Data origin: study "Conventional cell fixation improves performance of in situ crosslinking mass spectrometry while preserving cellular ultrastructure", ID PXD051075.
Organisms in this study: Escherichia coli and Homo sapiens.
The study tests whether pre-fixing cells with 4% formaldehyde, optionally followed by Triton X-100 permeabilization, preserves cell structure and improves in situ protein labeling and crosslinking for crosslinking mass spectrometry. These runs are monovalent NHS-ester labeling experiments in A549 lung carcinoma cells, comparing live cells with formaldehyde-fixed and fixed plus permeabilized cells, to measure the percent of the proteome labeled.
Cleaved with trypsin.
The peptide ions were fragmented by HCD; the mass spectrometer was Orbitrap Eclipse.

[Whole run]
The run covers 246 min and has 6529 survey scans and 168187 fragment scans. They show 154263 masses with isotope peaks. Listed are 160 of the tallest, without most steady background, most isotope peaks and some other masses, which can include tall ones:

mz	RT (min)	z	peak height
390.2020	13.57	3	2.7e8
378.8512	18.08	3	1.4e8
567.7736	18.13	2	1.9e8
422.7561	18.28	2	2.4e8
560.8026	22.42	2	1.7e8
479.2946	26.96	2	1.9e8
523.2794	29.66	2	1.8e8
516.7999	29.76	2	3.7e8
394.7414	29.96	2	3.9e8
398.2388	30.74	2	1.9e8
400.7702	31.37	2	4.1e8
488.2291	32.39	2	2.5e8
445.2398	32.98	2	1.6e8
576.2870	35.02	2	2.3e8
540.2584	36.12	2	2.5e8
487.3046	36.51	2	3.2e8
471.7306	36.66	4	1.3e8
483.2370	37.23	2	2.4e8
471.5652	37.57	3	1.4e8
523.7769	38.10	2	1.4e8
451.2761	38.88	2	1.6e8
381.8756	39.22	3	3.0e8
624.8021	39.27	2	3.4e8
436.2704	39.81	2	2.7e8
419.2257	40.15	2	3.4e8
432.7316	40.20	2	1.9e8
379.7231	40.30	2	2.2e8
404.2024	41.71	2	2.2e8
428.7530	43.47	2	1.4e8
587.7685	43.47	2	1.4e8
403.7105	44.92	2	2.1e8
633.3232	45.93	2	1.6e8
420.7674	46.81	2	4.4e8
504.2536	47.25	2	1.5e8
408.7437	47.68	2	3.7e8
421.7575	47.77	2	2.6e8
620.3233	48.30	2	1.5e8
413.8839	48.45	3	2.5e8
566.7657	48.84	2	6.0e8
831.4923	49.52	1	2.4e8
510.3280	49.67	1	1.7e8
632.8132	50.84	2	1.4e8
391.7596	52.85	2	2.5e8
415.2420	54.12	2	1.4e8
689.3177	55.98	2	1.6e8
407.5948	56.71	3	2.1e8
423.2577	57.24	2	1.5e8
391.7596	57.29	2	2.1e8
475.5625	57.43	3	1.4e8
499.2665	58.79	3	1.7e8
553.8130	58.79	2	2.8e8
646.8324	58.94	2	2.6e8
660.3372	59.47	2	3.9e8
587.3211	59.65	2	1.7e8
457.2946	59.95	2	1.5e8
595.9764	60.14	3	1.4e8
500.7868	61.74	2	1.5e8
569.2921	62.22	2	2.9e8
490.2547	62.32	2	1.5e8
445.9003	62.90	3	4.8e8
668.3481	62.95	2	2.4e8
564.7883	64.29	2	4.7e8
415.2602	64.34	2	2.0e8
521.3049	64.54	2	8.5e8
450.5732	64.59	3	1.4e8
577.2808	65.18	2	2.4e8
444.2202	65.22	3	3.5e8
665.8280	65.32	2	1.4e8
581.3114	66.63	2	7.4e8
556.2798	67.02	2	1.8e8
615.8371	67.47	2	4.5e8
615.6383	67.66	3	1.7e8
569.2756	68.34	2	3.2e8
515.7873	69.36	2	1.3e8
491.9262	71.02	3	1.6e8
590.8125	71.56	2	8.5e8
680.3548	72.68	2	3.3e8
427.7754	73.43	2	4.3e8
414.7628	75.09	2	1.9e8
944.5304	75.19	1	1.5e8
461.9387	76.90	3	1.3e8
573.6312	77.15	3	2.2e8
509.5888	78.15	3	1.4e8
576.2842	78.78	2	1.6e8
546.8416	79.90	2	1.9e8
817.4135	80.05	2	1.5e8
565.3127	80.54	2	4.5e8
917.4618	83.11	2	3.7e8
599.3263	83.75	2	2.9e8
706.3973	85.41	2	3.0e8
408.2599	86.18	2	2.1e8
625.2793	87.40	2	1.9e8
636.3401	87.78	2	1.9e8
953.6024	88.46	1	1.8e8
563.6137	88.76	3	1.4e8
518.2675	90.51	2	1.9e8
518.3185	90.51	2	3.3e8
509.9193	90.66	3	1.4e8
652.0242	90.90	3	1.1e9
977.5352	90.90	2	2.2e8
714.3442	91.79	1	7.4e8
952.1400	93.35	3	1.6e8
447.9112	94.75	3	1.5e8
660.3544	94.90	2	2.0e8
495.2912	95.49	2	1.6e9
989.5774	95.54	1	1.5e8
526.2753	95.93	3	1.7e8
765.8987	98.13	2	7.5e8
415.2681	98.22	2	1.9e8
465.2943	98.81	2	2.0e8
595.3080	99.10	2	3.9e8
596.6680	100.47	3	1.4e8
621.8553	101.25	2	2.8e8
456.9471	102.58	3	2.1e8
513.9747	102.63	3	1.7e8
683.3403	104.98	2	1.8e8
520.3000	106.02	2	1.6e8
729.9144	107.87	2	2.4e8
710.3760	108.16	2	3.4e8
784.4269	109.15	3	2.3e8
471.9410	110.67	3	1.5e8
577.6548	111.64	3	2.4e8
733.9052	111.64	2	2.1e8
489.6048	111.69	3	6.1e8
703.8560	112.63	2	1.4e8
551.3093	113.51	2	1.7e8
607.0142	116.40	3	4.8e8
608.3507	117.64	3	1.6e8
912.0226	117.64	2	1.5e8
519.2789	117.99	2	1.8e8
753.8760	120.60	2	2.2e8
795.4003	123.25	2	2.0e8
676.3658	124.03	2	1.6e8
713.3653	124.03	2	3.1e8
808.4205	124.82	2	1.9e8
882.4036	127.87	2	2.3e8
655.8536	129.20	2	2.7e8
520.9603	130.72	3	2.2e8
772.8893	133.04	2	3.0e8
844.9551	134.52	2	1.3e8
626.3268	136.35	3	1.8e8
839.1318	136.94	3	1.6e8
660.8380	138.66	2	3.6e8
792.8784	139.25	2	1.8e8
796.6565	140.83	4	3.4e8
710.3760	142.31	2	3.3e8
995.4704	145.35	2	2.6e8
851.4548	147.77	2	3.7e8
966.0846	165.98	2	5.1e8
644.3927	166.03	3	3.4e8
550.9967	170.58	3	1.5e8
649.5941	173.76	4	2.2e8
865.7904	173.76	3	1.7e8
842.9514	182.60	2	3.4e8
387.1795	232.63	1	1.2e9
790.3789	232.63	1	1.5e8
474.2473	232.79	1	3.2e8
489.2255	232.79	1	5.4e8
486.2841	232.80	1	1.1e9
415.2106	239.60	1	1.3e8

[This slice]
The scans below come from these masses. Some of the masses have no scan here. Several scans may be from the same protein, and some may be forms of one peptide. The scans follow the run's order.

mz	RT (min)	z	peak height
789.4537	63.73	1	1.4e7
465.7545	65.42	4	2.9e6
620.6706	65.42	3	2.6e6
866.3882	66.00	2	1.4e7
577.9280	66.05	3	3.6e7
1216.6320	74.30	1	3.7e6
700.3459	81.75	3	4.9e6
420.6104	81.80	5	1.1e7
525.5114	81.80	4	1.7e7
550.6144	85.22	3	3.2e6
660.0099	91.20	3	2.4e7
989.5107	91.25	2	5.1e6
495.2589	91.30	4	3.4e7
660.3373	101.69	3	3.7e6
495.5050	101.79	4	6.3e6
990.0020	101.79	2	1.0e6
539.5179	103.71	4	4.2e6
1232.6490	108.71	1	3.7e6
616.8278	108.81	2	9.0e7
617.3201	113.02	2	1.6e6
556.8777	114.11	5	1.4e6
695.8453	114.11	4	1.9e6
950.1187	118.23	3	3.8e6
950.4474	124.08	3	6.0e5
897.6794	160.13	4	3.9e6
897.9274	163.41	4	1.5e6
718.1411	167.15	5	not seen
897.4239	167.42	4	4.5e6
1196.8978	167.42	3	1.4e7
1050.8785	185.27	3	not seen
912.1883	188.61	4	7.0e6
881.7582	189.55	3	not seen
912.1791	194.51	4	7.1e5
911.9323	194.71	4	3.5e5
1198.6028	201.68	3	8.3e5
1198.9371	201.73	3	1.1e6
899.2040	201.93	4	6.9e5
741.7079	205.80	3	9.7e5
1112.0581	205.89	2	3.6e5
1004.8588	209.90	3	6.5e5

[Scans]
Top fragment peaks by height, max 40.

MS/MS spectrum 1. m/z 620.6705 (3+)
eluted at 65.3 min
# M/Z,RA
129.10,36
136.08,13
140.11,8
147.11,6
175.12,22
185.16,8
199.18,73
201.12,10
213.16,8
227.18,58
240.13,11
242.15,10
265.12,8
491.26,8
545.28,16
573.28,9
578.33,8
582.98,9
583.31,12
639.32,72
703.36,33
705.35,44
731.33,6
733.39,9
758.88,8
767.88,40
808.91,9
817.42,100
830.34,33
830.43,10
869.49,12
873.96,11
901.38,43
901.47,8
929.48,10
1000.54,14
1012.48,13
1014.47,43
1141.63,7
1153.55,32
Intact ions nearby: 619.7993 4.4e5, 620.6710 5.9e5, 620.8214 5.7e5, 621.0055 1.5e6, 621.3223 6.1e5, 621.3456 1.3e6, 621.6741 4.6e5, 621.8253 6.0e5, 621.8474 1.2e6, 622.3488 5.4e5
Candidate: IIVEKPFGRDLQSSDR
Confidence in the match: fairly high
Annotated peaks: {"175.12": "y1", "185.16": "int IV-CO", "199.18": "a2", "213.16": "int IV", "227.18": "b2", "242.15": "int LQ", "545.28": "y14+++", "573.28": "int PFGRD", "578.33": "b10++", "582.98": "y15+++", "583.31": "y15+++ iso1", "639.32": "y11++", "703.36": "y12++", "705.35": "y6", "758.88": "y13-H2O++", "767.88": "y13++", "808.91": "y14-NH3++", "817.42": "y14++", "873.96": "y15++"}

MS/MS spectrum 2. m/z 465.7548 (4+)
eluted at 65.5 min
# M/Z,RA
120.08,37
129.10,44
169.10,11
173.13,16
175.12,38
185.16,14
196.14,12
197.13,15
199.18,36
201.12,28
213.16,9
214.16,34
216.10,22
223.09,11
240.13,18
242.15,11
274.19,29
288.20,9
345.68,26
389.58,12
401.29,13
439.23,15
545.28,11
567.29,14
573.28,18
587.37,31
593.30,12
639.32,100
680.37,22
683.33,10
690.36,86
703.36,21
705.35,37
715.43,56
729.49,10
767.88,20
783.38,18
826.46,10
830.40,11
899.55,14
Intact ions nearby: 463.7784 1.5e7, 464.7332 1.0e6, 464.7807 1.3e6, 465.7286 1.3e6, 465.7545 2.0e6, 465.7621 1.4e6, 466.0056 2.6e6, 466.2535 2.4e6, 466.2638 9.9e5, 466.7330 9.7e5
Same neutral mass as scan 1, at another charge and at about the same time. The peaks in common include that scan's y1, y6, y11++, y12++, y13++ and y14+++.
Candidate: IIVEKPFGRDLQSSDR
Confidence in the match: fairly high
Annotated peaks: {"120.08": "imm. F", "175.12": "y1", "199.18": "a2", "545.28": "y14+++", "573.28": "int PFGRD", "639.32": "y11++", "703.36": "y12++", "705.35": "y6", "767.88": "y13++"}

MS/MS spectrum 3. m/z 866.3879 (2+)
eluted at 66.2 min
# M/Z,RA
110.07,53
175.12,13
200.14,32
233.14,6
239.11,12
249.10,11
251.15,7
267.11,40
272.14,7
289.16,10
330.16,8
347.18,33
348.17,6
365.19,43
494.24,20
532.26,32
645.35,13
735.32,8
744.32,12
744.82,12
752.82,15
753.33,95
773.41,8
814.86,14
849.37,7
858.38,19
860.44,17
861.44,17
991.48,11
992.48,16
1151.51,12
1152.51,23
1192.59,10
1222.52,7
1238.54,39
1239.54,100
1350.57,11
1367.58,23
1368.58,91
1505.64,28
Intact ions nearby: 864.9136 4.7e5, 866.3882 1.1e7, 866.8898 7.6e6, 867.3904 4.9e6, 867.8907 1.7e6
Candidate: NIHESC(cam)MSQIGWNR
Confidence in the match: high
Annotated peaks: {"110.07": "imm. H", "175.12": "y1", "200.14": "a2", "239.11": "int HE-CO", "249.10": "int HE-H2O", "251.15": "int IH", "267.11": "int HE", "272.14": "y2-NH3", "289.16": "y2", "347.18": "b3-H2O", "348.17": "b3-NH3", "365.19": "b3", "494.24": "b4", "532.26": "y4", "645.35": "y5", "752.82": "y12++", "773.41": "y6", "860.44": "y7", "861.44": "y7 iso1", "991.48": "y8", "1151.51": "y9", "1238.54": "y10", "1367.58": "y11"}

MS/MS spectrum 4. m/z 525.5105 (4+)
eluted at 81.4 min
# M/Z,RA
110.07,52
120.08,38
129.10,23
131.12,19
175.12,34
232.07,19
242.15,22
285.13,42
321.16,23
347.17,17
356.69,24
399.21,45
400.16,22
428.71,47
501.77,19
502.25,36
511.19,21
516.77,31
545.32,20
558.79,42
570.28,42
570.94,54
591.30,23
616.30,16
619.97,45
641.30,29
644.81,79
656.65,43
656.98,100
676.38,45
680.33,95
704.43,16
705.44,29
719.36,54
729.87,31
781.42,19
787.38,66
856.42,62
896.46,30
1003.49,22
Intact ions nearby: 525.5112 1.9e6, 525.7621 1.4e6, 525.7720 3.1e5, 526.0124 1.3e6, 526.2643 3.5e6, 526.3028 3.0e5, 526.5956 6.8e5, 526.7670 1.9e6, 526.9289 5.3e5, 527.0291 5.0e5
Candidate: LQFHDVAGDIFHQQC(cam)KR
Confidence in the match: high
Annotated peaks: {"110.07": "imm. H", "120.08": "imm. F", "175.12": "y1", "242.15": "b2", "285.13": "int FH", "321.16": "b5++", "400.16": "int FHD", "428.71": "y6++", "502.25": "y7++", "558.79": "y8++", "570.94": "y14+++", "591.30": "y4", "616.30": "y9++", "619.97": "y15+++", "641.30": "b5", "644.81": "y10++", "680.33": "y11++", "719.36": "y5", "729.87": "y12++", "787.38": "y13++", "856.42": "y6", "1003.49": "y7"}

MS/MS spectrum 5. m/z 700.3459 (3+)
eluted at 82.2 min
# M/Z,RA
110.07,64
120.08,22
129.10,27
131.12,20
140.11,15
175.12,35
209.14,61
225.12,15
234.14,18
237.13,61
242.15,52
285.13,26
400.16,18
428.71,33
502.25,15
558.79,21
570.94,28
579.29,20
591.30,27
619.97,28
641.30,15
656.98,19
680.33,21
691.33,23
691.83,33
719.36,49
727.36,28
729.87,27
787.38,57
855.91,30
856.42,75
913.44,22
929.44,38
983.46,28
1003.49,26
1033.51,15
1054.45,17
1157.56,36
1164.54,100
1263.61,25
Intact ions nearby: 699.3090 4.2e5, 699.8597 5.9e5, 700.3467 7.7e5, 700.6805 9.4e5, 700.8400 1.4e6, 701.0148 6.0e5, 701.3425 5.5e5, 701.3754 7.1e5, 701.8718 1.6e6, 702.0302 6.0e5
The same neutral mass as scan 4, in a different charge state. Shared peaks include scan 4's y7, y7++, y8++, y11++, y12++, y13++, y14+++ and y15+++.
Candidate: LQFHDVAGDIFHQQC(cam)KR
Confidence in the match: high
Annotated peaks: {"110.07": "imm. H", "120.08": "imm. F", "175.12": "y1", "225.12": "b2-NH3", "242.15": "b2", "285.13": "int FH", "400.16": "int FHD", "428.71": "y6++", "502.25": "y7++", "558.79": "y8++", "570.94": "y14+++", "591.30": "y4", "619.97": "y15+++", "641.30": "b5", "680.33": "y11++", "719.36": "y5", "729.87": "y12++", "787.38": "y13++", "855.91": "y14++", "856.42": "y6", "929.44": "y15++", "983.46": "b9", "1003.49": "y7"}
Looks chimeric with: HVMDVVDEELSK, charge 2, m/z 700.84; its peaks: y2 234.14, b2 237.13, y9 1033.51, b9 1054.45, y10 1164.54, y11 1263.61

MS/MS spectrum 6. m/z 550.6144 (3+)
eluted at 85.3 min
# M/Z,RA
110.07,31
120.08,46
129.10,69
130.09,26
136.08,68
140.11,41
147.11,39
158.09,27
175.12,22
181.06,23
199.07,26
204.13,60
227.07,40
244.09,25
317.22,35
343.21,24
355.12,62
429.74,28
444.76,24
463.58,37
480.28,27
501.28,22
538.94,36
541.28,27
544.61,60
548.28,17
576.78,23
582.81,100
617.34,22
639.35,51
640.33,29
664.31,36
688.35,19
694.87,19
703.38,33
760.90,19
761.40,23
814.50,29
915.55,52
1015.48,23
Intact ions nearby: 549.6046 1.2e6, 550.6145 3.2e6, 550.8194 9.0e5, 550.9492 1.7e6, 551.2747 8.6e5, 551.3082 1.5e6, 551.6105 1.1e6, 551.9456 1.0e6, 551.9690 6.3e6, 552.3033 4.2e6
Candidate: EDQIYRIDHYLGK
Confidence in the match: high
Annotated peaks: {"110.07": "imm. H", "129.10": "y1-H2O", "130.09": "y1-NH3", "136.08": "imm. Y", "147.11": "y1", "204.13": "y2", "227.07": "b2-H2O", "244.09": "int DQ", "317.22": "y3", "355.12": "b3-H2O", "480.28": "y4", "501.28": "y8++", "544.61": "parent-H2O+++", "548.28": "int YRID", "576.78": "b9-H2O++", "582.81": "y9++", "617.34": "y5", "639.35": "y10++", "694.87": "y11-NH3++", "703.38": "y11++", "760.90": "y12++", "761.40": "y12++ iso1", "1015.48": "b8-H2O"}

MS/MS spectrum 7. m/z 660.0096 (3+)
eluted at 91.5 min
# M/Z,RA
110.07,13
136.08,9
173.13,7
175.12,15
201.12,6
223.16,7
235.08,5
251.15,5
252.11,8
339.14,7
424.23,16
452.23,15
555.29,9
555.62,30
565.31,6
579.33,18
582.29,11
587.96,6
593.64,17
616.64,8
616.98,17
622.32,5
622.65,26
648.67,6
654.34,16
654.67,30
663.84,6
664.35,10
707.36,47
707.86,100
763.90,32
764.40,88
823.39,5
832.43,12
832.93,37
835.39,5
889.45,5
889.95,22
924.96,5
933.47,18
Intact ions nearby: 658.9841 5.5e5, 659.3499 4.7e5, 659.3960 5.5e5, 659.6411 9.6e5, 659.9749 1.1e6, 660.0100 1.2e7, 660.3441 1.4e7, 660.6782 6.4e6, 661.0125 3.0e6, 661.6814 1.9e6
Candidate: LSNHISSLFREDQIYR
Confidence in the match: high
Annotated peaks: {"110.07": "imm. H", "136.08": "imm. Y", "173.13": "a2", "175.12": "y1", "201.12": "b2", "339.14": "int SNH", "424.23": "a4", "452.23": "b4", "555.29": "y13+++", "565.31": "b5", "579.33": "y4", "622.32": "y15+++", "654.34": "parent-NH3+++", "654.67": "parent-NH3+++ iso1", "663.84": "y10++", "664.35": "y10++ iso1", "707.36": "y11++", "763.90": "y12++", "823.39": "y6", "832.43": "y13++", "889.45": "y14++"}

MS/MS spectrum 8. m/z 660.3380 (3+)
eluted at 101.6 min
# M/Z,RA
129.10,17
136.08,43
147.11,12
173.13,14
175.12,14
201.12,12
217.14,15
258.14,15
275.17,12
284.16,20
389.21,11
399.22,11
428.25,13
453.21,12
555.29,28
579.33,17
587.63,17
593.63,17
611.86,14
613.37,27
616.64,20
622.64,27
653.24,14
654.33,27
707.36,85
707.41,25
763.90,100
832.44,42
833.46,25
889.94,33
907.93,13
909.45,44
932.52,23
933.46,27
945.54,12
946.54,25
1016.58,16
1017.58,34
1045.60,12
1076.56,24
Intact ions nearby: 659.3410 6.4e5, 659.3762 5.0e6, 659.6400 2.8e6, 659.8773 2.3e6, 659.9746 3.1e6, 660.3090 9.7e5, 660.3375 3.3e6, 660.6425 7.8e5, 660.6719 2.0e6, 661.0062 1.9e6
Relative to scan 7, this peptide measures about 0.99 Da heavier. The peaks in common include that scan's b2, y1, y4, y11++, y12++, y13++ and y13+++. Shifted by that mass, divided by the ion's charge: that scan's b4 to 453.21, y14++ to 889.94, y15+++ to 622.64.
Candidate: LSN(deam)HISSLFREDQIYR
Confidence in the match: fairly high
Annotated peaks: {"136.08": "imm. Y", "173.13": "a2", "175.12": "y1", "201.12": "b2", "453.21": "b4", "555.29": "y13+++", "579.33": "y4", "593.63": "y14+++", "622.64": "y15+++", "654.33": "parent-H2O+++", "707.36": "y11++", "763.90": "y12++", "832.44": "y13++", "889.94": "y14++", "933.46": "y15++"}

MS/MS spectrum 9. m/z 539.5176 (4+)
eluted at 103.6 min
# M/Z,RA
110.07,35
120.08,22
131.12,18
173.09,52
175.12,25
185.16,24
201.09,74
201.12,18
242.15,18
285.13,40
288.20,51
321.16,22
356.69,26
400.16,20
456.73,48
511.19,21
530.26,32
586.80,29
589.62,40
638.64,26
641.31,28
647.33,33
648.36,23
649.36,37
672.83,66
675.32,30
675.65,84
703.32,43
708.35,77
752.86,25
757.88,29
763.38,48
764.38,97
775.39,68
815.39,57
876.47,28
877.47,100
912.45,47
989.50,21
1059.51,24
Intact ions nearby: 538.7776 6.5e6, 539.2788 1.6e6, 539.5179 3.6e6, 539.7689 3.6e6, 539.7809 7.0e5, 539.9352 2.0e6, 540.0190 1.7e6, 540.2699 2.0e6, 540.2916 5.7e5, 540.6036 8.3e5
Compared with scan 5, this peptide measures about 56.03 Da heavier. Recurring here: scan 5's b2, b5 and y1. Shifted by that mass, divided by the ion's charge: that scan's y4 to 647.33, y5 to 775.39, y6 to 912.45, y6++ to 456.73, y7 to 1059.51.
Candidate: LQFHDVAGDIFHQQC(cam)K(prop)R
Confidence in the match: fairly high
Annotated peaks: {"110.07": "imm. H", "120.08": "imm. F", "175.12": "y1", "242.15": "b2", "285.13": "int FH", "321.16": "b5++", "400.16": "int FHD", "456.73": "y6++", "530.26": "y7++", "586.80": "y8++", "589.62": "y14+++", "638.64": "y15+++", "641.31": "b5", "647.33": "y4", "672.83": "y10++", "708.35": "y11++", "757.88": "y12++", "775.39": "y5", "815.39": "y13++", "912.45": "y6", "1059.51": "y7"}

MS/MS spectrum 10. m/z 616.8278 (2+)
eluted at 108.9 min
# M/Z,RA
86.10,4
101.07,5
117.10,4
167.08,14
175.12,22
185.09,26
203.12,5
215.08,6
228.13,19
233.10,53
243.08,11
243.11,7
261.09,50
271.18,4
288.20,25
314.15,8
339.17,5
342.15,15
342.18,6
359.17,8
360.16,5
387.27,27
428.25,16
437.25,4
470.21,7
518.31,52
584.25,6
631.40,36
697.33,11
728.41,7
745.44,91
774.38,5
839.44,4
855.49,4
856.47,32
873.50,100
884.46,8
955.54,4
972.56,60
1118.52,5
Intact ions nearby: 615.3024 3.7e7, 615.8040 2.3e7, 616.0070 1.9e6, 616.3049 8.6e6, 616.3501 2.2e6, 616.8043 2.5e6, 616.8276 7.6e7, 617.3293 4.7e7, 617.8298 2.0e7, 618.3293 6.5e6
Candidate: EMVQNLMVLR
Confidence in the match: high
Annotated peaks: {"86.10": "imm. L/I", "101.07": "imm. Q", "175.12": "y1", "228.13": "int VQ", "233.10": "a2", "243.08": "b2-H2O", "243.11": "int QN", "261.09": "b2", "271.18": "y2-NH3", "288.20": "y2", "342.15": "b3-H2O", "342.18": "int VQN", "359.17": "int MVQ", "360.16": "b3", "387.27": "y3", "437.25": "y7++", "470.21": "b4-H2O", "518.31": "y4", "584.25": "b5-H2O", "631.40": "y5", "697.33": "b6-H2O", "728.41": "y6-NH3", "745.44": "y6", "856.47": "y7-NH3", "873.50": "y7", "955.54": "y8-NH3", "972.56": "y8"}

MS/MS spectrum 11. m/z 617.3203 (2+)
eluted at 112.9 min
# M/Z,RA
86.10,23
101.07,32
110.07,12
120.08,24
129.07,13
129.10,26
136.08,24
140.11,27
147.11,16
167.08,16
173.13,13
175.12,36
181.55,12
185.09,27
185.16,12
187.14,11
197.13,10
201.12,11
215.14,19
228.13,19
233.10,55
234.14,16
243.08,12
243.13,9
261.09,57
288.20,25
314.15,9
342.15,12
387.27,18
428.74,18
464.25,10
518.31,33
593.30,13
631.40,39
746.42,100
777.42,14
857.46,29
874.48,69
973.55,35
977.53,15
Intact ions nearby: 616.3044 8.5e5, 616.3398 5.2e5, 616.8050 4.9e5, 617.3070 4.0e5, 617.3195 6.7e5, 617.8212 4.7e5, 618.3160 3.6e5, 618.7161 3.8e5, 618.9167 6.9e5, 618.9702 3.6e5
Compared with scan 10, the neutral mass is about 0.98 Da heavier. Recurring here: scan 10's b2, y1, y2, y3, y4 and y5. Moved by the same mass: scan 10's y6 to 746.42, y7 to 874.48, y8 to 973.55.
Candidate: EMVQN(deam)LMVLR
Confidence in the match: high
Annotated peaks: {"86.10": "imm. L/I", "101.07": "imm. Q", "175.12": "y1", "228.13": "int VQ", "233.10": "a2", "243.08": "b2-H2O", "261.09": "b2", "288.20": "y2", "342.15": "b3-H2O", "387.27": "y3", "518.31": "y4", "631.40": "y5", "746.42": "y6", "857.46": "y7-NH3", "874.48": "y7", "973.55": "y8"}

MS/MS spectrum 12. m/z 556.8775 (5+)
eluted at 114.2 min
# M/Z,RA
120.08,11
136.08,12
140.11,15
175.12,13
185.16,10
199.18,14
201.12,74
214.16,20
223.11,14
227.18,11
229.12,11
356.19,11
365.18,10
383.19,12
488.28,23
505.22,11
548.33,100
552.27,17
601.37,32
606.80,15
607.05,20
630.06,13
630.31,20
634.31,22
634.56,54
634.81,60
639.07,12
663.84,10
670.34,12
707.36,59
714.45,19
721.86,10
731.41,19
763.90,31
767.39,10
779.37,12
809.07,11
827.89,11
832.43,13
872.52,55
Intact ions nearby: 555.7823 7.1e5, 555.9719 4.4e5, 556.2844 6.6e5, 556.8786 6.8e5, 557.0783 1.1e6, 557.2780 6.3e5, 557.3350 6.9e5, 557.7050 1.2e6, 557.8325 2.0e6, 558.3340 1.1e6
Relative to scan 8, the neutral mass is about 801.36 Da heavier. Shared peaks include scan 8's y1, y11++, y12++ and y13++.
Candidate: DLQSSDRLSN(deam)HISSLFREDQIYR
Confidence in the match: medium
Runners-up: DLQ(deam)SSDRLSNHISSLFREDQIYR (very low)
Annotated peaks under the best match: {"120.08": "imm. F", "136.08": "imm. Y", "175.12": "y1", "201.12": "a2", "229.12": "b2", "663.84": "y10++", "707.36": "y11++", "763.90": "y12++", "832.43": "y13++"}

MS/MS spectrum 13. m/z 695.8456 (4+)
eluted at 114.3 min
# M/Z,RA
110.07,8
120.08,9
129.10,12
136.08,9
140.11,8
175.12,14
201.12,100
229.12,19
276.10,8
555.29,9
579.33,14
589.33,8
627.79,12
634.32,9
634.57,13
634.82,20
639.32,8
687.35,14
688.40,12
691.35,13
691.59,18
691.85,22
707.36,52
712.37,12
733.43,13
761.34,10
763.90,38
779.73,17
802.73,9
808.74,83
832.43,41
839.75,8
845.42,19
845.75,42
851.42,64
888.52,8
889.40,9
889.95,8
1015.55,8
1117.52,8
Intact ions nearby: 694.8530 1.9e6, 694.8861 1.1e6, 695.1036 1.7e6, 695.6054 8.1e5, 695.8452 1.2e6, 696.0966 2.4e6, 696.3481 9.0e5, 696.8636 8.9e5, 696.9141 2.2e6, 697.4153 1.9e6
Relative to scan 8, this peptide measures about 801.36 Da heavier. Recurring here: that scan's y1, y4, y11++, y12++, y13++, y13+++ and y14++.
Candidate: DLQSSDRLSN(deam)HISSLFREDQIYR
Confidence in the match: fairly high
Annotated peaks: {"110.07": "imm. H", "120.08": "imm. F", "136.08": "imm. Y", "175.12": "y1", "201.12": "a2", "229.12": "b2", "555.29": "y13+++", "579.33": "y4", "627.79": "b11++", "691.35": "parent-H2O++++", "691.59": "parent-NH3++++", "691.85": "parent-NH3++++ iso1", "707.36": "y11++", "712.37": "y17+++", "763.90": "y12++", "779.73": "y19+++", "808.74": "y20+++", "832.43": "y13++", "851.42": "y21+++", "889.95": "y14++", "1117.52": "b10"}

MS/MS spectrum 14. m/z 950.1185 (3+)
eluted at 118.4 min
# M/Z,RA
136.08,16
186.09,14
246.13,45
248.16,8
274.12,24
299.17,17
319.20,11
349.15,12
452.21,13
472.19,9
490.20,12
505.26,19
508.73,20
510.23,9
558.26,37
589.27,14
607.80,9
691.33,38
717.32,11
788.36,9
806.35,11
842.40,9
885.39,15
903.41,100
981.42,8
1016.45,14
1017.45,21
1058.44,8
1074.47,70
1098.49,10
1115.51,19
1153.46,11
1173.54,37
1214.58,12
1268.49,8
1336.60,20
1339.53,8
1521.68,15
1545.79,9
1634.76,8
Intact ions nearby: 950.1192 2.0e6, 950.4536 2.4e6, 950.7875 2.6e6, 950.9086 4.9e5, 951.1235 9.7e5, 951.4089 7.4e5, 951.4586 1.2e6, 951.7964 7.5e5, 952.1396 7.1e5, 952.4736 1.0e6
Candidate: C(cam)ISEVQANNVVLGQYVGNPDGEGEATK
Confidence in the match: high
Annotated peaks: {"136.08": "imm. Y", "186.09": "int AN", "246.13": "a2", "248.16": "y2", "274.12": "b2", "299.17": "int VQA", "319.20": "y3", "349.15": "int GQY", "452.21": "y9++", "472.19": "b4-H2O", "490.20": "b4", "505.26": "y5", "589.27": "b5", "691.33": "y7", "717.32": "b6", "788.36": "b7", "806.35": "y8", "903.41": "y9", "1016.45": "b9", "1017.45": "y10", "1074.47": "y11", "1098.49": "b10-NH3", "1115.51": "b10", "1173.54": "y12", "1214.58": "b11", "1336.60": "y13", "1521.68": "y15", "1634.76": "y16"}
Looks chimeric with: LGIYDADGDGDFDVDDAK, charge 2, m/z 950.91; its peaks: y9 981.42, y11 1153.46, y12 1268.49, y13 1339.53

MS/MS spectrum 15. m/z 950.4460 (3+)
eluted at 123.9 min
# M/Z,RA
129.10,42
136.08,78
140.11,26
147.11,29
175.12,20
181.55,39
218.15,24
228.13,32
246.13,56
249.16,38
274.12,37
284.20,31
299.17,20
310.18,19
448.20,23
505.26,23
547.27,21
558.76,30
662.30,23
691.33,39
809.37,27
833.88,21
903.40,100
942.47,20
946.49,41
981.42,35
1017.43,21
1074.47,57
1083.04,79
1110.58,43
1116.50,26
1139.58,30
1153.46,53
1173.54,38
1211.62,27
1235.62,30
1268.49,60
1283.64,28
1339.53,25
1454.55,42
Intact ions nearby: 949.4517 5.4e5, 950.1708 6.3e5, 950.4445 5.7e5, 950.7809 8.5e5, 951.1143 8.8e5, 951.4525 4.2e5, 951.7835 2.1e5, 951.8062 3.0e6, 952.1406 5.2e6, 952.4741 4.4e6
Compared with scan 14, the neutral mass is about 0.98 Da heavier. Recurring here: that scan's b2, y5, y7, y11 and y12. Shifted by that mass: scan 14's b9 to 1017.43, b10 to 1116.50.
Candidate: C(cam)ISEVQAN(deam)NVVLGQYVGNPDGEGEATK
Confidence in the match: low
Runners-up: C(cam)ISEVQANN(deam)VVLGQYVGNPDGEGEATK (very low); C(cam)ISEVQ(deam)ANNVVLGQYVGNPDGEGEATK (very low)
The site of the modification is ambiguous.
Annotated peaks under the best match: {"129.10": "y1-H2O", "136.08": "imm. Y", "147.11": "y1", "246.13": "a2", "274.12": "b2", "299.17": "int VQA", "505.26": "y5", "691.33": "y7", "809.37": "y16-NH3++", "1017.43": "b9", "1074.47": "y11", "1116.50": "b10", "1173.54": "y12"}

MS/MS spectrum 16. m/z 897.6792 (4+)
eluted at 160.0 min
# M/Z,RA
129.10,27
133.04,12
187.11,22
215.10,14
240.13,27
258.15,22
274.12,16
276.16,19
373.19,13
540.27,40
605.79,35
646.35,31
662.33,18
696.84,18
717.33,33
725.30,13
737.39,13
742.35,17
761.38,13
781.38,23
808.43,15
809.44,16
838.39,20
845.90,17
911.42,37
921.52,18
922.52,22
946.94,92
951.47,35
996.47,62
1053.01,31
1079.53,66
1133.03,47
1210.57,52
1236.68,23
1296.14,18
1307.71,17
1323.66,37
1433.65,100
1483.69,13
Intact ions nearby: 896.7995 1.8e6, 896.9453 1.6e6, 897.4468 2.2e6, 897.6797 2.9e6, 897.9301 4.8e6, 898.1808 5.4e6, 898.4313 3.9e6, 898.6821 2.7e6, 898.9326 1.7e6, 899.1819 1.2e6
Candidate: DVMQNHLLQMLC(cam)LVAMEKPASTNSDDVRDEK
Confidence in the match: high
Annotated peaks: {"129.10": "y1-H2O", "133.04": "imm. C(cam)", "187.11": "a2", "215.10": "b2", "258.15": "y2-H2O", "274.12": "int LC(cam)", "276.16": "y2", "373.19": "int LQM", "540.27": "b9++", "605.79": "b10++", "646.35": "y5", "662.33": "b11++", "717.33": "y13++", "725.30": "b6", "742.35": "b12++", "761.38": "y6", "781.38": "y14++", "838.39": "b7", "845.90": "y15++", "911.42": "y16++", "946.94": "y17++", "951.47": "b8", "996.47": "y18++", "1053.01": "y19++", "1079.53": "b9", "1133.03": "y20++", "1210.57": "b10", "1323.66": "b11", "1433.65": "y13", "1483.69": "b12"}

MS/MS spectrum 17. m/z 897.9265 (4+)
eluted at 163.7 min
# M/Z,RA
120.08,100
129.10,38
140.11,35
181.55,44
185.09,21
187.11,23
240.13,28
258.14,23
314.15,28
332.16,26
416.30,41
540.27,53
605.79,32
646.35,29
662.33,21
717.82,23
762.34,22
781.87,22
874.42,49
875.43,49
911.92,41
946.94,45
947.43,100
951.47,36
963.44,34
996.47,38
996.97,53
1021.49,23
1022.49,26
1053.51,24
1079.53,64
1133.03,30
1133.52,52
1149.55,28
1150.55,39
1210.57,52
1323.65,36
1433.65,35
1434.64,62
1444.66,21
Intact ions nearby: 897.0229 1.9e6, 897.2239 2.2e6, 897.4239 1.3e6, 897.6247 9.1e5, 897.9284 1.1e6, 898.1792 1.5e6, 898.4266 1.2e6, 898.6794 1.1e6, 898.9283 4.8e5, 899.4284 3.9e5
Compared with scan 16, the neutral mass is about 0.99 Da heavier. Recurring here: scan 16's b8, b9, b9++, b10, b10++, b11, b11++ and y5. Shifted by that mass, divided by the ion's charge: scan 16's y13 to 1434.64, y13++ to 717.82, y14++ to 781.87, y16++ to 911.92, y17++ to 947.43.
Candidate: DVMQNHLLQMLC(cam)LVAMEKPASTN(deam)SDDVRDEK
Confidence in the match: fairly high
Annotated peaks: {"129.10": "y1-H2O", "187.11": "a2", "258.14": "y2-H2O", "540.27": "b9++", "605.79": "b10++", "646.35": "y5", "662.33": "b11++", "717.82": "y13++", "781.87": "y14++", "875.43": "b15-NH3++", "911.92": "y16++", "947.43": "y17++", "951.47": "b8", "963.44": "y8", "996.97": "y18++", "1053.51": "y19++", "1079.53": "b9", "1133.52": "y20++", "1210.57": "b10", "1323.65": "b11", "1434.64": "y13"}

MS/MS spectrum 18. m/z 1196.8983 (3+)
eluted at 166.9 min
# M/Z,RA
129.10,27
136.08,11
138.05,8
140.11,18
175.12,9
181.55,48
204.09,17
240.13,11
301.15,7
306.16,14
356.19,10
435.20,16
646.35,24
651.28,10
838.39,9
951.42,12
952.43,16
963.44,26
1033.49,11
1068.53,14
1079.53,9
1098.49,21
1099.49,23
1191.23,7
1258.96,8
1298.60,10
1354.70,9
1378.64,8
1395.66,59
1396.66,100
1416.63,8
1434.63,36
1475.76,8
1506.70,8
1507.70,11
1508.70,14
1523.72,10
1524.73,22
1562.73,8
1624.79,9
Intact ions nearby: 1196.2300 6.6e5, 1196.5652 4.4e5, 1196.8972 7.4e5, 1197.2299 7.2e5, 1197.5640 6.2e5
Same neutral mass as scan 17, at another charge, but 3 min later. Recurring here: that scan's b9, y5, y8 and y13.
Candidate: DVMQNHLLQMLC(cam)LVAMEKPASTN(deam)SDDVRDEK
Confidence in the match: low
Annotated peaks: {"129.10": "y1-H2O", "646.35": "y5", "838.39": "b7", "963.44": "y8", "1079.53": "b9", "1191.23": "parent-NH3+++", "1416.63": "y13-H2O", "1434.63": "y13", "1562.73": "y14"}

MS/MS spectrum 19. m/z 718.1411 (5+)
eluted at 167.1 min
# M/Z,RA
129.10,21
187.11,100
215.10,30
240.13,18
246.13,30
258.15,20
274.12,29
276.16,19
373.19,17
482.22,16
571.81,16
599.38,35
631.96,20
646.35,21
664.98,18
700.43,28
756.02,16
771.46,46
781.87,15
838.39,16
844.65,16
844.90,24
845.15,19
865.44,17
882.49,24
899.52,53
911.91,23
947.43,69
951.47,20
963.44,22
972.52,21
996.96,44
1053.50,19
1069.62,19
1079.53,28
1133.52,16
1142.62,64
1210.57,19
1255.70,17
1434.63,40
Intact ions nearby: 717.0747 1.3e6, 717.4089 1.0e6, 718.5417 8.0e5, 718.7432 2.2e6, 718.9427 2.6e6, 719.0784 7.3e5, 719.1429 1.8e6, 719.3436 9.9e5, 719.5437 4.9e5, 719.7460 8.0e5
Candidate: DVMQNHLLQMLC(cam)LVAM(ox)EKPASTN(-nh3)SDDVRDEK
Confidence in the match: very low
Annotated peaks: {"129.10": "y1-H2O", "187.11": "a2", "215.10": "b2", "258.15": "y2-H2O", "276.16": "y2", "373.19": "int LQM", "482.22": "y8++", "646.35": "y5", "838.39": "b7", "951.47": "b8", "963.44": "y8", "1079.53": "b9", "1210.57": "b10"}

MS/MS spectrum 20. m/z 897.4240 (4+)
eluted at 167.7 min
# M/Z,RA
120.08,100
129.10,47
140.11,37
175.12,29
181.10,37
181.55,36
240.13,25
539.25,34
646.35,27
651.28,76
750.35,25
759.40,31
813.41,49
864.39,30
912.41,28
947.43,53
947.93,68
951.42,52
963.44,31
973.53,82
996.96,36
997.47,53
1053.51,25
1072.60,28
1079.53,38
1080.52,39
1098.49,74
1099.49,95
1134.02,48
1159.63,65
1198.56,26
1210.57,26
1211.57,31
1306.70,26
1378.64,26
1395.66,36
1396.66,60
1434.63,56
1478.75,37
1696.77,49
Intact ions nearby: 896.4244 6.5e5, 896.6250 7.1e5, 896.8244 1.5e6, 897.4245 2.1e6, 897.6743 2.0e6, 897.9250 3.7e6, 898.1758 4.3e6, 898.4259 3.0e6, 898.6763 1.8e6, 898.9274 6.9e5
Candidate: no reliable match

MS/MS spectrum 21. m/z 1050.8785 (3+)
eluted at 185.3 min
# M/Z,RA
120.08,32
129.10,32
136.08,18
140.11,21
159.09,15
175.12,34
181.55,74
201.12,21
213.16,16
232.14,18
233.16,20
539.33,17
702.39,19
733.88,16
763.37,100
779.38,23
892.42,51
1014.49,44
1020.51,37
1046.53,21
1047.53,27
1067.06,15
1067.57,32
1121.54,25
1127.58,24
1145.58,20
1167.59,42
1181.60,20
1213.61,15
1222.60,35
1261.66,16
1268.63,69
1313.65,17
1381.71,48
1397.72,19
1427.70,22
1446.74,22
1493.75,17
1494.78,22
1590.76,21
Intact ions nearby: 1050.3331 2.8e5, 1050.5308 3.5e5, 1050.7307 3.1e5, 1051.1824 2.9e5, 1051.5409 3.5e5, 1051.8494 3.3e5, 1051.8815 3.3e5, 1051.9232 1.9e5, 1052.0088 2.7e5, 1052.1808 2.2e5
Candidate: IFGPIWNRDNIAC(cam)VILTFKEPFGTEGR
Confidence in the match: fairly high
Annotated peaks: {"120.08": "imm. F", "159.09": "imm. W", "175.12": "y1", "213.16": "int VI", "232.14": "y2", "233.16": "a2", "763.37": "y7", "779.38": "b13++", "892.42": "y8", "1020.51": "y9", "1167.59": "y10", "1213.61": "b10", "1268.63": "y11", "1381.71": "y12", "1397.72": "b12", "1494.78": "y13"}

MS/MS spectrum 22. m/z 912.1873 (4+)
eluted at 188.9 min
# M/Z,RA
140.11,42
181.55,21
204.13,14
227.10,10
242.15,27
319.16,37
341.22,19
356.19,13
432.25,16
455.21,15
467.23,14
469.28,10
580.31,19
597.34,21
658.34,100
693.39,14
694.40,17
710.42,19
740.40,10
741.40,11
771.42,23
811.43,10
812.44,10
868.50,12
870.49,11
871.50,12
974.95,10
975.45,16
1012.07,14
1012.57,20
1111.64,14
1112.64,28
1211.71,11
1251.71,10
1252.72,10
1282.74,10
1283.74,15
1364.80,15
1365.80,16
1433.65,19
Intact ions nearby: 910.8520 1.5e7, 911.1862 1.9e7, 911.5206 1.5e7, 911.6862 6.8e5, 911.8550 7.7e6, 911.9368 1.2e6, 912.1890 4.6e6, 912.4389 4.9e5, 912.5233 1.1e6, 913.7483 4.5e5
Candidate: no peptide assigned

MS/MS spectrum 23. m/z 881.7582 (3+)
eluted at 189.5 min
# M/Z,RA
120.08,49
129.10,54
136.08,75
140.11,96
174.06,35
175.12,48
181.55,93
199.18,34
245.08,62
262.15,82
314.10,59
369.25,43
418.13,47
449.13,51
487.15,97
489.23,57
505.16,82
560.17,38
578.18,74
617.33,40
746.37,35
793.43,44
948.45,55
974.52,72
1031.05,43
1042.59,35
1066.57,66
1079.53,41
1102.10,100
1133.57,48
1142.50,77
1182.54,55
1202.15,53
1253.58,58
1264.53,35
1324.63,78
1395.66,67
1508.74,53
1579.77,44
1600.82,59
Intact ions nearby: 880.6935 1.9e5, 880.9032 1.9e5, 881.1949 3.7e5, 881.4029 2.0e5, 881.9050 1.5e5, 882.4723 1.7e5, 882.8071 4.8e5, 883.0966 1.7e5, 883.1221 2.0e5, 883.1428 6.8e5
Candidate: DVMQNHLLQMLC(cam)LVAMEKPASTN
Confidence in the match: low
Annotated peaks: {"489.23": "y5", "617.33": "y6", "746.37": "y7", "948.45": "y9", "1079.53": "b9"}

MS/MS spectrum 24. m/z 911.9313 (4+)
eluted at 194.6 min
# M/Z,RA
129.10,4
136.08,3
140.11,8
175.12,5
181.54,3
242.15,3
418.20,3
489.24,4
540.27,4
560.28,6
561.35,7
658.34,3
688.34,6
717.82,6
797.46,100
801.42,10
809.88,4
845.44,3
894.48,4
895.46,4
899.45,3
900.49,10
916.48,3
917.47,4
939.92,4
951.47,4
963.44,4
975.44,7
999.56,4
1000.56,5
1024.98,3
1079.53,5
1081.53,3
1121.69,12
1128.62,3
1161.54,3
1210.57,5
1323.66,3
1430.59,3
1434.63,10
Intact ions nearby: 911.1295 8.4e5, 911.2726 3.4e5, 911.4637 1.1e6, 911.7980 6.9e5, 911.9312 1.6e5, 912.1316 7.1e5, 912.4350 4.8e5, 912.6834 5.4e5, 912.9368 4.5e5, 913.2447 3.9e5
Candidate: DVMQNHLLQMLC(cam)LVAMEK(cam)PASTNSDDVRDEK
Confidence in the match: very low
Annotated peaks: {"129.10": "y1-H2O", "540.27": "b9++", "809.88": "y14++", "939.92": "y16++", "951.47": "b8", "963.44": "y8", "975.44": "y17++", "1024.98": "y18++", "1079.53": "b9", "1081.53": "y19++", "1161.54": "y20++", "1210.57": "b10", "1323.66": "b11"}

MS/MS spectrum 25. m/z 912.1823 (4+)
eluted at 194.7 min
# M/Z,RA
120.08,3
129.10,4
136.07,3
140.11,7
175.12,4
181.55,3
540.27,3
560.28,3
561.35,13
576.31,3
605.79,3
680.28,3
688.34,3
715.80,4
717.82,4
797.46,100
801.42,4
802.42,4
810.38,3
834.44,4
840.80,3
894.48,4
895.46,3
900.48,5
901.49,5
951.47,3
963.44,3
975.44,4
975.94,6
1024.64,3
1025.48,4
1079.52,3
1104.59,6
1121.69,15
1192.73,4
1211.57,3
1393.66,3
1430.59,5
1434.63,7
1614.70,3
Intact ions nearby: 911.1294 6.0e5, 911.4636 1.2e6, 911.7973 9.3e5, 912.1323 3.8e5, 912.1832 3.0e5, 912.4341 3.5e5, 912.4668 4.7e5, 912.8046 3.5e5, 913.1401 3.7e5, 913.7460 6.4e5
Candidate: DVMQNHLLQMLC(cam)LVAMEK(cm)PASTNSDDVRDEK
Confidence in the match: very low
Annotated peaks: {"129.10": "y1-H2O", "540.27": "b9++", "605.79": "b10++", "810.38": "y14++", "951.47": "b8", "963.44": "y8", "975.94": "y17++", "1025.48": "y18++", "1079.52": "b9", "1434.63": "b25-NH3++"}

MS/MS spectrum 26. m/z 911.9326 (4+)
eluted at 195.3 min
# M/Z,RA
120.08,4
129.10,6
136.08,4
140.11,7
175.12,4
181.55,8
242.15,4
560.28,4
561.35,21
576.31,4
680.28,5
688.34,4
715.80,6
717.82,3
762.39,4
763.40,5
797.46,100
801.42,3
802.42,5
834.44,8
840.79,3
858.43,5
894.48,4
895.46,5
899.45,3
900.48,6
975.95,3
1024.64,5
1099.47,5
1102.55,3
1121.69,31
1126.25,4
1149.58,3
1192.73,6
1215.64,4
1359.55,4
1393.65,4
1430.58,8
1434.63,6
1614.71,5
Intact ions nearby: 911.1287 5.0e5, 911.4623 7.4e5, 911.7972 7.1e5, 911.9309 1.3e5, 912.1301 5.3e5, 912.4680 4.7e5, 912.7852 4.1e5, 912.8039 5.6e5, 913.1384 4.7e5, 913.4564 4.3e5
Candidate: no reliable match

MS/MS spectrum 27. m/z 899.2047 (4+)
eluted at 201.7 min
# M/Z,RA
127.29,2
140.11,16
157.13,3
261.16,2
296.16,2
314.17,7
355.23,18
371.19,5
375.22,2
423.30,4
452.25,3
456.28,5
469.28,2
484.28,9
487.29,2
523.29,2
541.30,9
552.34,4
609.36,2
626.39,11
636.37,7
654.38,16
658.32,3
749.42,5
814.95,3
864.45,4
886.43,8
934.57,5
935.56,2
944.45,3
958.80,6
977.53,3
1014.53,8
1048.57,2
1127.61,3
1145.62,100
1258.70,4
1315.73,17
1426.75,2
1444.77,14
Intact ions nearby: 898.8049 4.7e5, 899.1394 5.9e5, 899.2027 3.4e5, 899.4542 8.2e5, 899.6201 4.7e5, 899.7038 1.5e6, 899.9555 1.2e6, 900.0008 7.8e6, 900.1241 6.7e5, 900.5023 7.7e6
Candidate: none found

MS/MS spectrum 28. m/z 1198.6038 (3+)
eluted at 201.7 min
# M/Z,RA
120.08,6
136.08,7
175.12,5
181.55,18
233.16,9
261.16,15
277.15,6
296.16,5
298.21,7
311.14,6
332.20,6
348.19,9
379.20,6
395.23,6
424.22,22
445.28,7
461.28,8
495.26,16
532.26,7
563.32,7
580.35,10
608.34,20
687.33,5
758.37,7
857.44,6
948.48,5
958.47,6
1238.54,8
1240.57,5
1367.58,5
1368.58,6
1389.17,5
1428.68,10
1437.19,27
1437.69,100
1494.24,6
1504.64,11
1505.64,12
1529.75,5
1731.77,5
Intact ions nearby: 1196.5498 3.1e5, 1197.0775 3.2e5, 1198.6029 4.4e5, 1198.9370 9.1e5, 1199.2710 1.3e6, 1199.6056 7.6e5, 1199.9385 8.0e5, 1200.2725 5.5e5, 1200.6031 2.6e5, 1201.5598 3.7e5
Candidate: LFYLALPPTVYEAVTK(prop)NIHESC(cam)MSQIGWNR
Confidence in the match: very low
Annotated peaks: {"120.08": "imm. F", "136.08": "imm. Y", "175.12": "y1", "233.16": "a2", "261.16": "b2", "296.16": "int PPT", "298.21": "int LAL", "348.19": "int YLA", "395.23": "int PPTV", "424.22": "b3", "461.28": "int YLAL", "495.26": "int FYLA", "532.26": "y4", "580.35": "a5", "608.34": "b5", "687.33": "int PPTVYE", "1238.54": "y10", "1367.58": "y11", "1368.58": "y11 iso1", "1428.68": "y24-NH3++", "1437.19": "y24++", "1504.64": "y12", "1505.64": "y12 iso1", "1731.77": "y14"}

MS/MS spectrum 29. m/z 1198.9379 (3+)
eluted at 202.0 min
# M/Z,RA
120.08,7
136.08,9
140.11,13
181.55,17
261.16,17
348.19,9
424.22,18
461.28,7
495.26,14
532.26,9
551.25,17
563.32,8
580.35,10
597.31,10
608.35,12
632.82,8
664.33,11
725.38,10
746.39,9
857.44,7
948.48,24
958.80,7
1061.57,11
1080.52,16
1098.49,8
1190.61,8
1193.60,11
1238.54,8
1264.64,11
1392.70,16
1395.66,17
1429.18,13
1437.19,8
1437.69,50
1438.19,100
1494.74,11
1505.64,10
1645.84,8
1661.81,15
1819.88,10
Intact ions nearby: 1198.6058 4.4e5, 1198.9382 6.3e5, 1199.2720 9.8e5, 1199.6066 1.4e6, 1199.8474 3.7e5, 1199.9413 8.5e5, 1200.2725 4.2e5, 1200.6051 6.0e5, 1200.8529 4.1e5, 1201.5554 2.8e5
Candidate: LFYLALPPTVYEAVTK(cam)NIHESC(cam)MSQIGWNR
Confidence in the match: very low
Runners-up: LFYLALPPTVYEAVTKNIH(cam)ESC(cam)MSQIGWNR (very low)
The site of the modification is ambiguous.
Annotated peaks under the best match: {"120.08": "imm. F", "136.08": "imm. Y", "261.16": "b2", "348.19": "int YLA", "424.22": "b3", "461.28": "int YLAL", "495.26": "int FYLA", "532.26": "y4", "580.35": "a5", "608.35": "b5", "1238.54": "y10", "1429.18": "y24-NH3++", "1437.69": "y24++", "1438.19": "y24++ iso1"}

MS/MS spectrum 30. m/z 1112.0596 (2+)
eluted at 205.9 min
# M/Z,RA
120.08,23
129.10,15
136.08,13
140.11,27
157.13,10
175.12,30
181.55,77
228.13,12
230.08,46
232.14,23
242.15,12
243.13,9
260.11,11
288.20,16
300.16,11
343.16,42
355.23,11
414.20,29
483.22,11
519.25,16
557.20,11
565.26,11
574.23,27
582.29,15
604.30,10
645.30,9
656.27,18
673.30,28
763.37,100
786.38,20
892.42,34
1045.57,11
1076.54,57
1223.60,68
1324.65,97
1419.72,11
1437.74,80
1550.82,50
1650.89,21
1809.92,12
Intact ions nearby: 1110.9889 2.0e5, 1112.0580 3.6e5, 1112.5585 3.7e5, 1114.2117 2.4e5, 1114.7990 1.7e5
Against scan 21, this peptide measures about 927.51 Da lighter. The peaks in common include that scan's y1, y2, y7 and y8.
Candidate: DNIAC(cam)VILTFK(prop)EPFGTEGR
Confidence in the match: fairly high
Annotated peaks: {"120.08": "imm. F", "175.12": "y1", "228.13": "int NI", "230.08": "b2", "232.14": "y2", "260.11": "int C(cam)V", "343.16": "b3", "414.20": "b4", "519.25": "y5", "557.20": "b5-NH3", "574.23": "b5", "645.30": "a6", "656.27": "b6-NH3", "673.30": "b6", "763.37": "y7", "786.38": "b7", "892.42": "y8", "1076.54": "y9", "1223.60": "y10", "1324.65": "y11", "1419.72": "y12-H2O", "1437.74": "y12", "1550.82": "y13", "1809.92": "y15"}

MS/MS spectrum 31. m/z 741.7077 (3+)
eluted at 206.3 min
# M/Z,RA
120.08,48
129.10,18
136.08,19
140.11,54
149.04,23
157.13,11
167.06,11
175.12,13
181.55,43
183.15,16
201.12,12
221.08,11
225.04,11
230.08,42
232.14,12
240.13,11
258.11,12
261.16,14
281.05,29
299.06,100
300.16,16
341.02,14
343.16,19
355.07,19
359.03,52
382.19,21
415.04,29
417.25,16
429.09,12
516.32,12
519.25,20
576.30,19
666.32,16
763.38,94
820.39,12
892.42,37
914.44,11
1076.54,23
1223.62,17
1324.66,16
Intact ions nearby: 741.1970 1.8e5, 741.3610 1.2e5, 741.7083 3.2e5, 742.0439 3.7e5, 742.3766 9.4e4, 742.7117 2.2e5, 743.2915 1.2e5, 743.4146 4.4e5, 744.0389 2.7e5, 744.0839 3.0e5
The same neutral mass as scan 30, in a different charge state and at about the same time. Recurring here: scan 30's y1, y2, y5, y7, y8, y9, y10 and y11.
Candidate: DNIAC(cam)VILTFK(prop)EPFGTEGR
Confidence in the match: fairly high
Annotated peaks: {"120.08": "imm. F", "175.12": "y1", "230.08": "b2", "232.14": "y2", "343.16": "b3", "382.19": "y7++", "519.25": "y5", "666.32": "y6", "763.38": "y7", "892.42": "y8", "1076.54": "y9", "1223.62": "y10", "1324.66": "y11"}

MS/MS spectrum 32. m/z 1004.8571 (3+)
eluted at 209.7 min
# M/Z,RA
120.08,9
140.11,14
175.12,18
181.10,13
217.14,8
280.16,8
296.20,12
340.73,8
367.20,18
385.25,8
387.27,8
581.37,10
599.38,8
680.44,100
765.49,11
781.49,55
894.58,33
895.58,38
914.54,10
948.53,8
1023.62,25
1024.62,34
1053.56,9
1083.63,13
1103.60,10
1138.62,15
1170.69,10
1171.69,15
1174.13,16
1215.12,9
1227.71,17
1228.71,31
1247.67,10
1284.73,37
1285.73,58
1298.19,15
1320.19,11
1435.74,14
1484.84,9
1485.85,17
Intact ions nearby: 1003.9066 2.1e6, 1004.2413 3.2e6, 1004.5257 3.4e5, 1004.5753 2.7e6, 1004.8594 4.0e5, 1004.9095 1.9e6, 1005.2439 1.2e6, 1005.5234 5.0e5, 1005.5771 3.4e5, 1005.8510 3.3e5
Candidate: unknown

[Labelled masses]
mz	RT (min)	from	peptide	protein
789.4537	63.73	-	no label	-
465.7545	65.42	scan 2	IIVEKPFGRDLQSSDR	G6PD
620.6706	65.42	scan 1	IIVEKPFGRDLQSSDR	G6PD
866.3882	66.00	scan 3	NIHESC(cam)MSQIGWNR	G6PD
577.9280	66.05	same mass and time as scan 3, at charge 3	NIHESC(cam)MSQIGWNR	G6PD
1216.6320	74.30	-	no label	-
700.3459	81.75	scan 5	LQFHDVAGDIFHQQC(cam)KR	G6PD
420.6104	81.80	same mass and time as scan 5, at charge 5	LQFHDVAGDIFHQQC(cam)KR	G6PD
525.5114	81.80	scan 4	LQFHDVAGDIFHQQC(cam)KR	G6PD
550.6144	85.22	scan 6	EDQIYRIDHYLGK	G6PD
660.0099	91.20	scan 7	LSNHISSLFREDQIYR	G6PD
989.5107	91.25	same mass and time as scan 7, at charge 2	LSNHISSLFREDQIYR	G6PD
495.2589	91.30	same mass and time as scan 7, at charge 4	LSNHISSLFREDQIYR	G6PD
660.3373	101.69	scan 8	LSN(deam)HISSLFREDQIYR	G6PD
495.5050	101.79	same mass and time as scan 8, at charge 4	LSN(deam)HISSLFREDQIYR	G6PD
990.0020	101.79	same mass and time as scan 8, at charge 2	LSN(deam)HISSLFREDQIYR	G6PD
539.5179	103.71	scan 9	LQFHDVAGDIFHQQC(cam)K(prop)R	G6PD
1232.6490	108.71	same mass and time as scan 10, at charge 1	EMVQNLMVLR	G6PD
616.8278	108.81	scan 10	EMVQNLMVLR	G6PD
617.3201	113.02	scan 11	EMVQN(deam)LMVLR	G6PD
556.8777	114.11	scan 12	DLQSSDRLSN(deam)HISSLFREDQIYR (uncertain)	G6PD
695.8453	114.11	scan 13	DLQSSDRLSN(deam)HISSLFREDQIYR	G6PD
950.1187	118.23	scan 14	C(cam)ISEVQANNVVLGQYVGNPDGEGEATK	G6PD
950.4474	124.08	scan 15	C(cam)ISEVQAN(deam)NVVLGQYVGNPDGEGEATK (site uncertain)	G6PD
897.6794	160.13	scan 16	DVMQNHLLQMLC(cam)LVAMEKPASTNSDDVRDEK	G6PD
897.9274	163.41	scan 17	DVMQNHLLQMLC(cam)LVAMEKPASTN(deam)SDDVRDEK	G6PD
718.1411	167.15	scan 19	DVMQNHLLQMLC(cam)LVAM(ox)EKPASTN(-nh3)SDDVRDEK (only a guess)	G6PD, if the peptide is right
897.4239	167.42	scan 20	no label	-
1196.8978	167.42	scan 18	DVMQNHLLQMLC(cam)LVAMEKPASTN(deam)SDDVRDEK (uncertain)	G6PD, if the peptide is right
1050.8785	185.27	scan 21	IFGPIWNRDNIAC(cam)VILTFKEPFGTEGR	G6PD
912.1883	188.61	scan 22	no label	-
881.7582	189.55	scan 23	DVMQNHLLQMLC(cam)LVAMEKPASTN (uncertain)	G6PD, if the peptide is right
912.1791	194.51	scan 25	DVMQNHLLQMLC(cam)LVAMEK(cm)PASTNSDDVRDEK (only a guess)	G6PD, if the peptide is right
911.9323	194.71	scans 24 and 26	DVMQNHLLQMLC(cam)LVAMEK(cam)PASTNSDDVRDEK (only a guess)	G6PD, if the peptide is right
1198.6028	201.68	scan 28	LFYLALPPTVYEAVTK(prop)NIHESC(cam)MSQIGWNR (only a guess)	G6PD, if the peptide is right
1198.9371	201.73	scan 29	LFYLALPPTVYEAVTK(cam)NIHESC(cam)MSQIGWNR (only a guess)	G6PD, if the peptide is right
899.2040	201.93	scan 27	no label	-
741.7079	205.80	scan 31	DNIAC(cam)VILTFK(prop)EPFGTEGR	G6PD
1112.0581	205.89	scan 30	DNIAC(cam)VILTFK(prop)EPFGTEGR	G6PD
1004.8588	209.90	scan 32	no label	-

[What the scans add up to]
- Scans 1, 2, 3, 4, 5, 6, 7, 8, 9, 10, 11, 12, 13, 14, 15, 16, 17, 21, 30 and 31: 11 peptides of Glucose-6-phosphate 1-dehydrogenase (G6PD, P11413). These scans cover residues 153-215, 220-246, 258-288, 294-320 and 371-387 of its 515 residues. Scans 18, 19, 23, 24, 25, 28 and 29 may belong here too.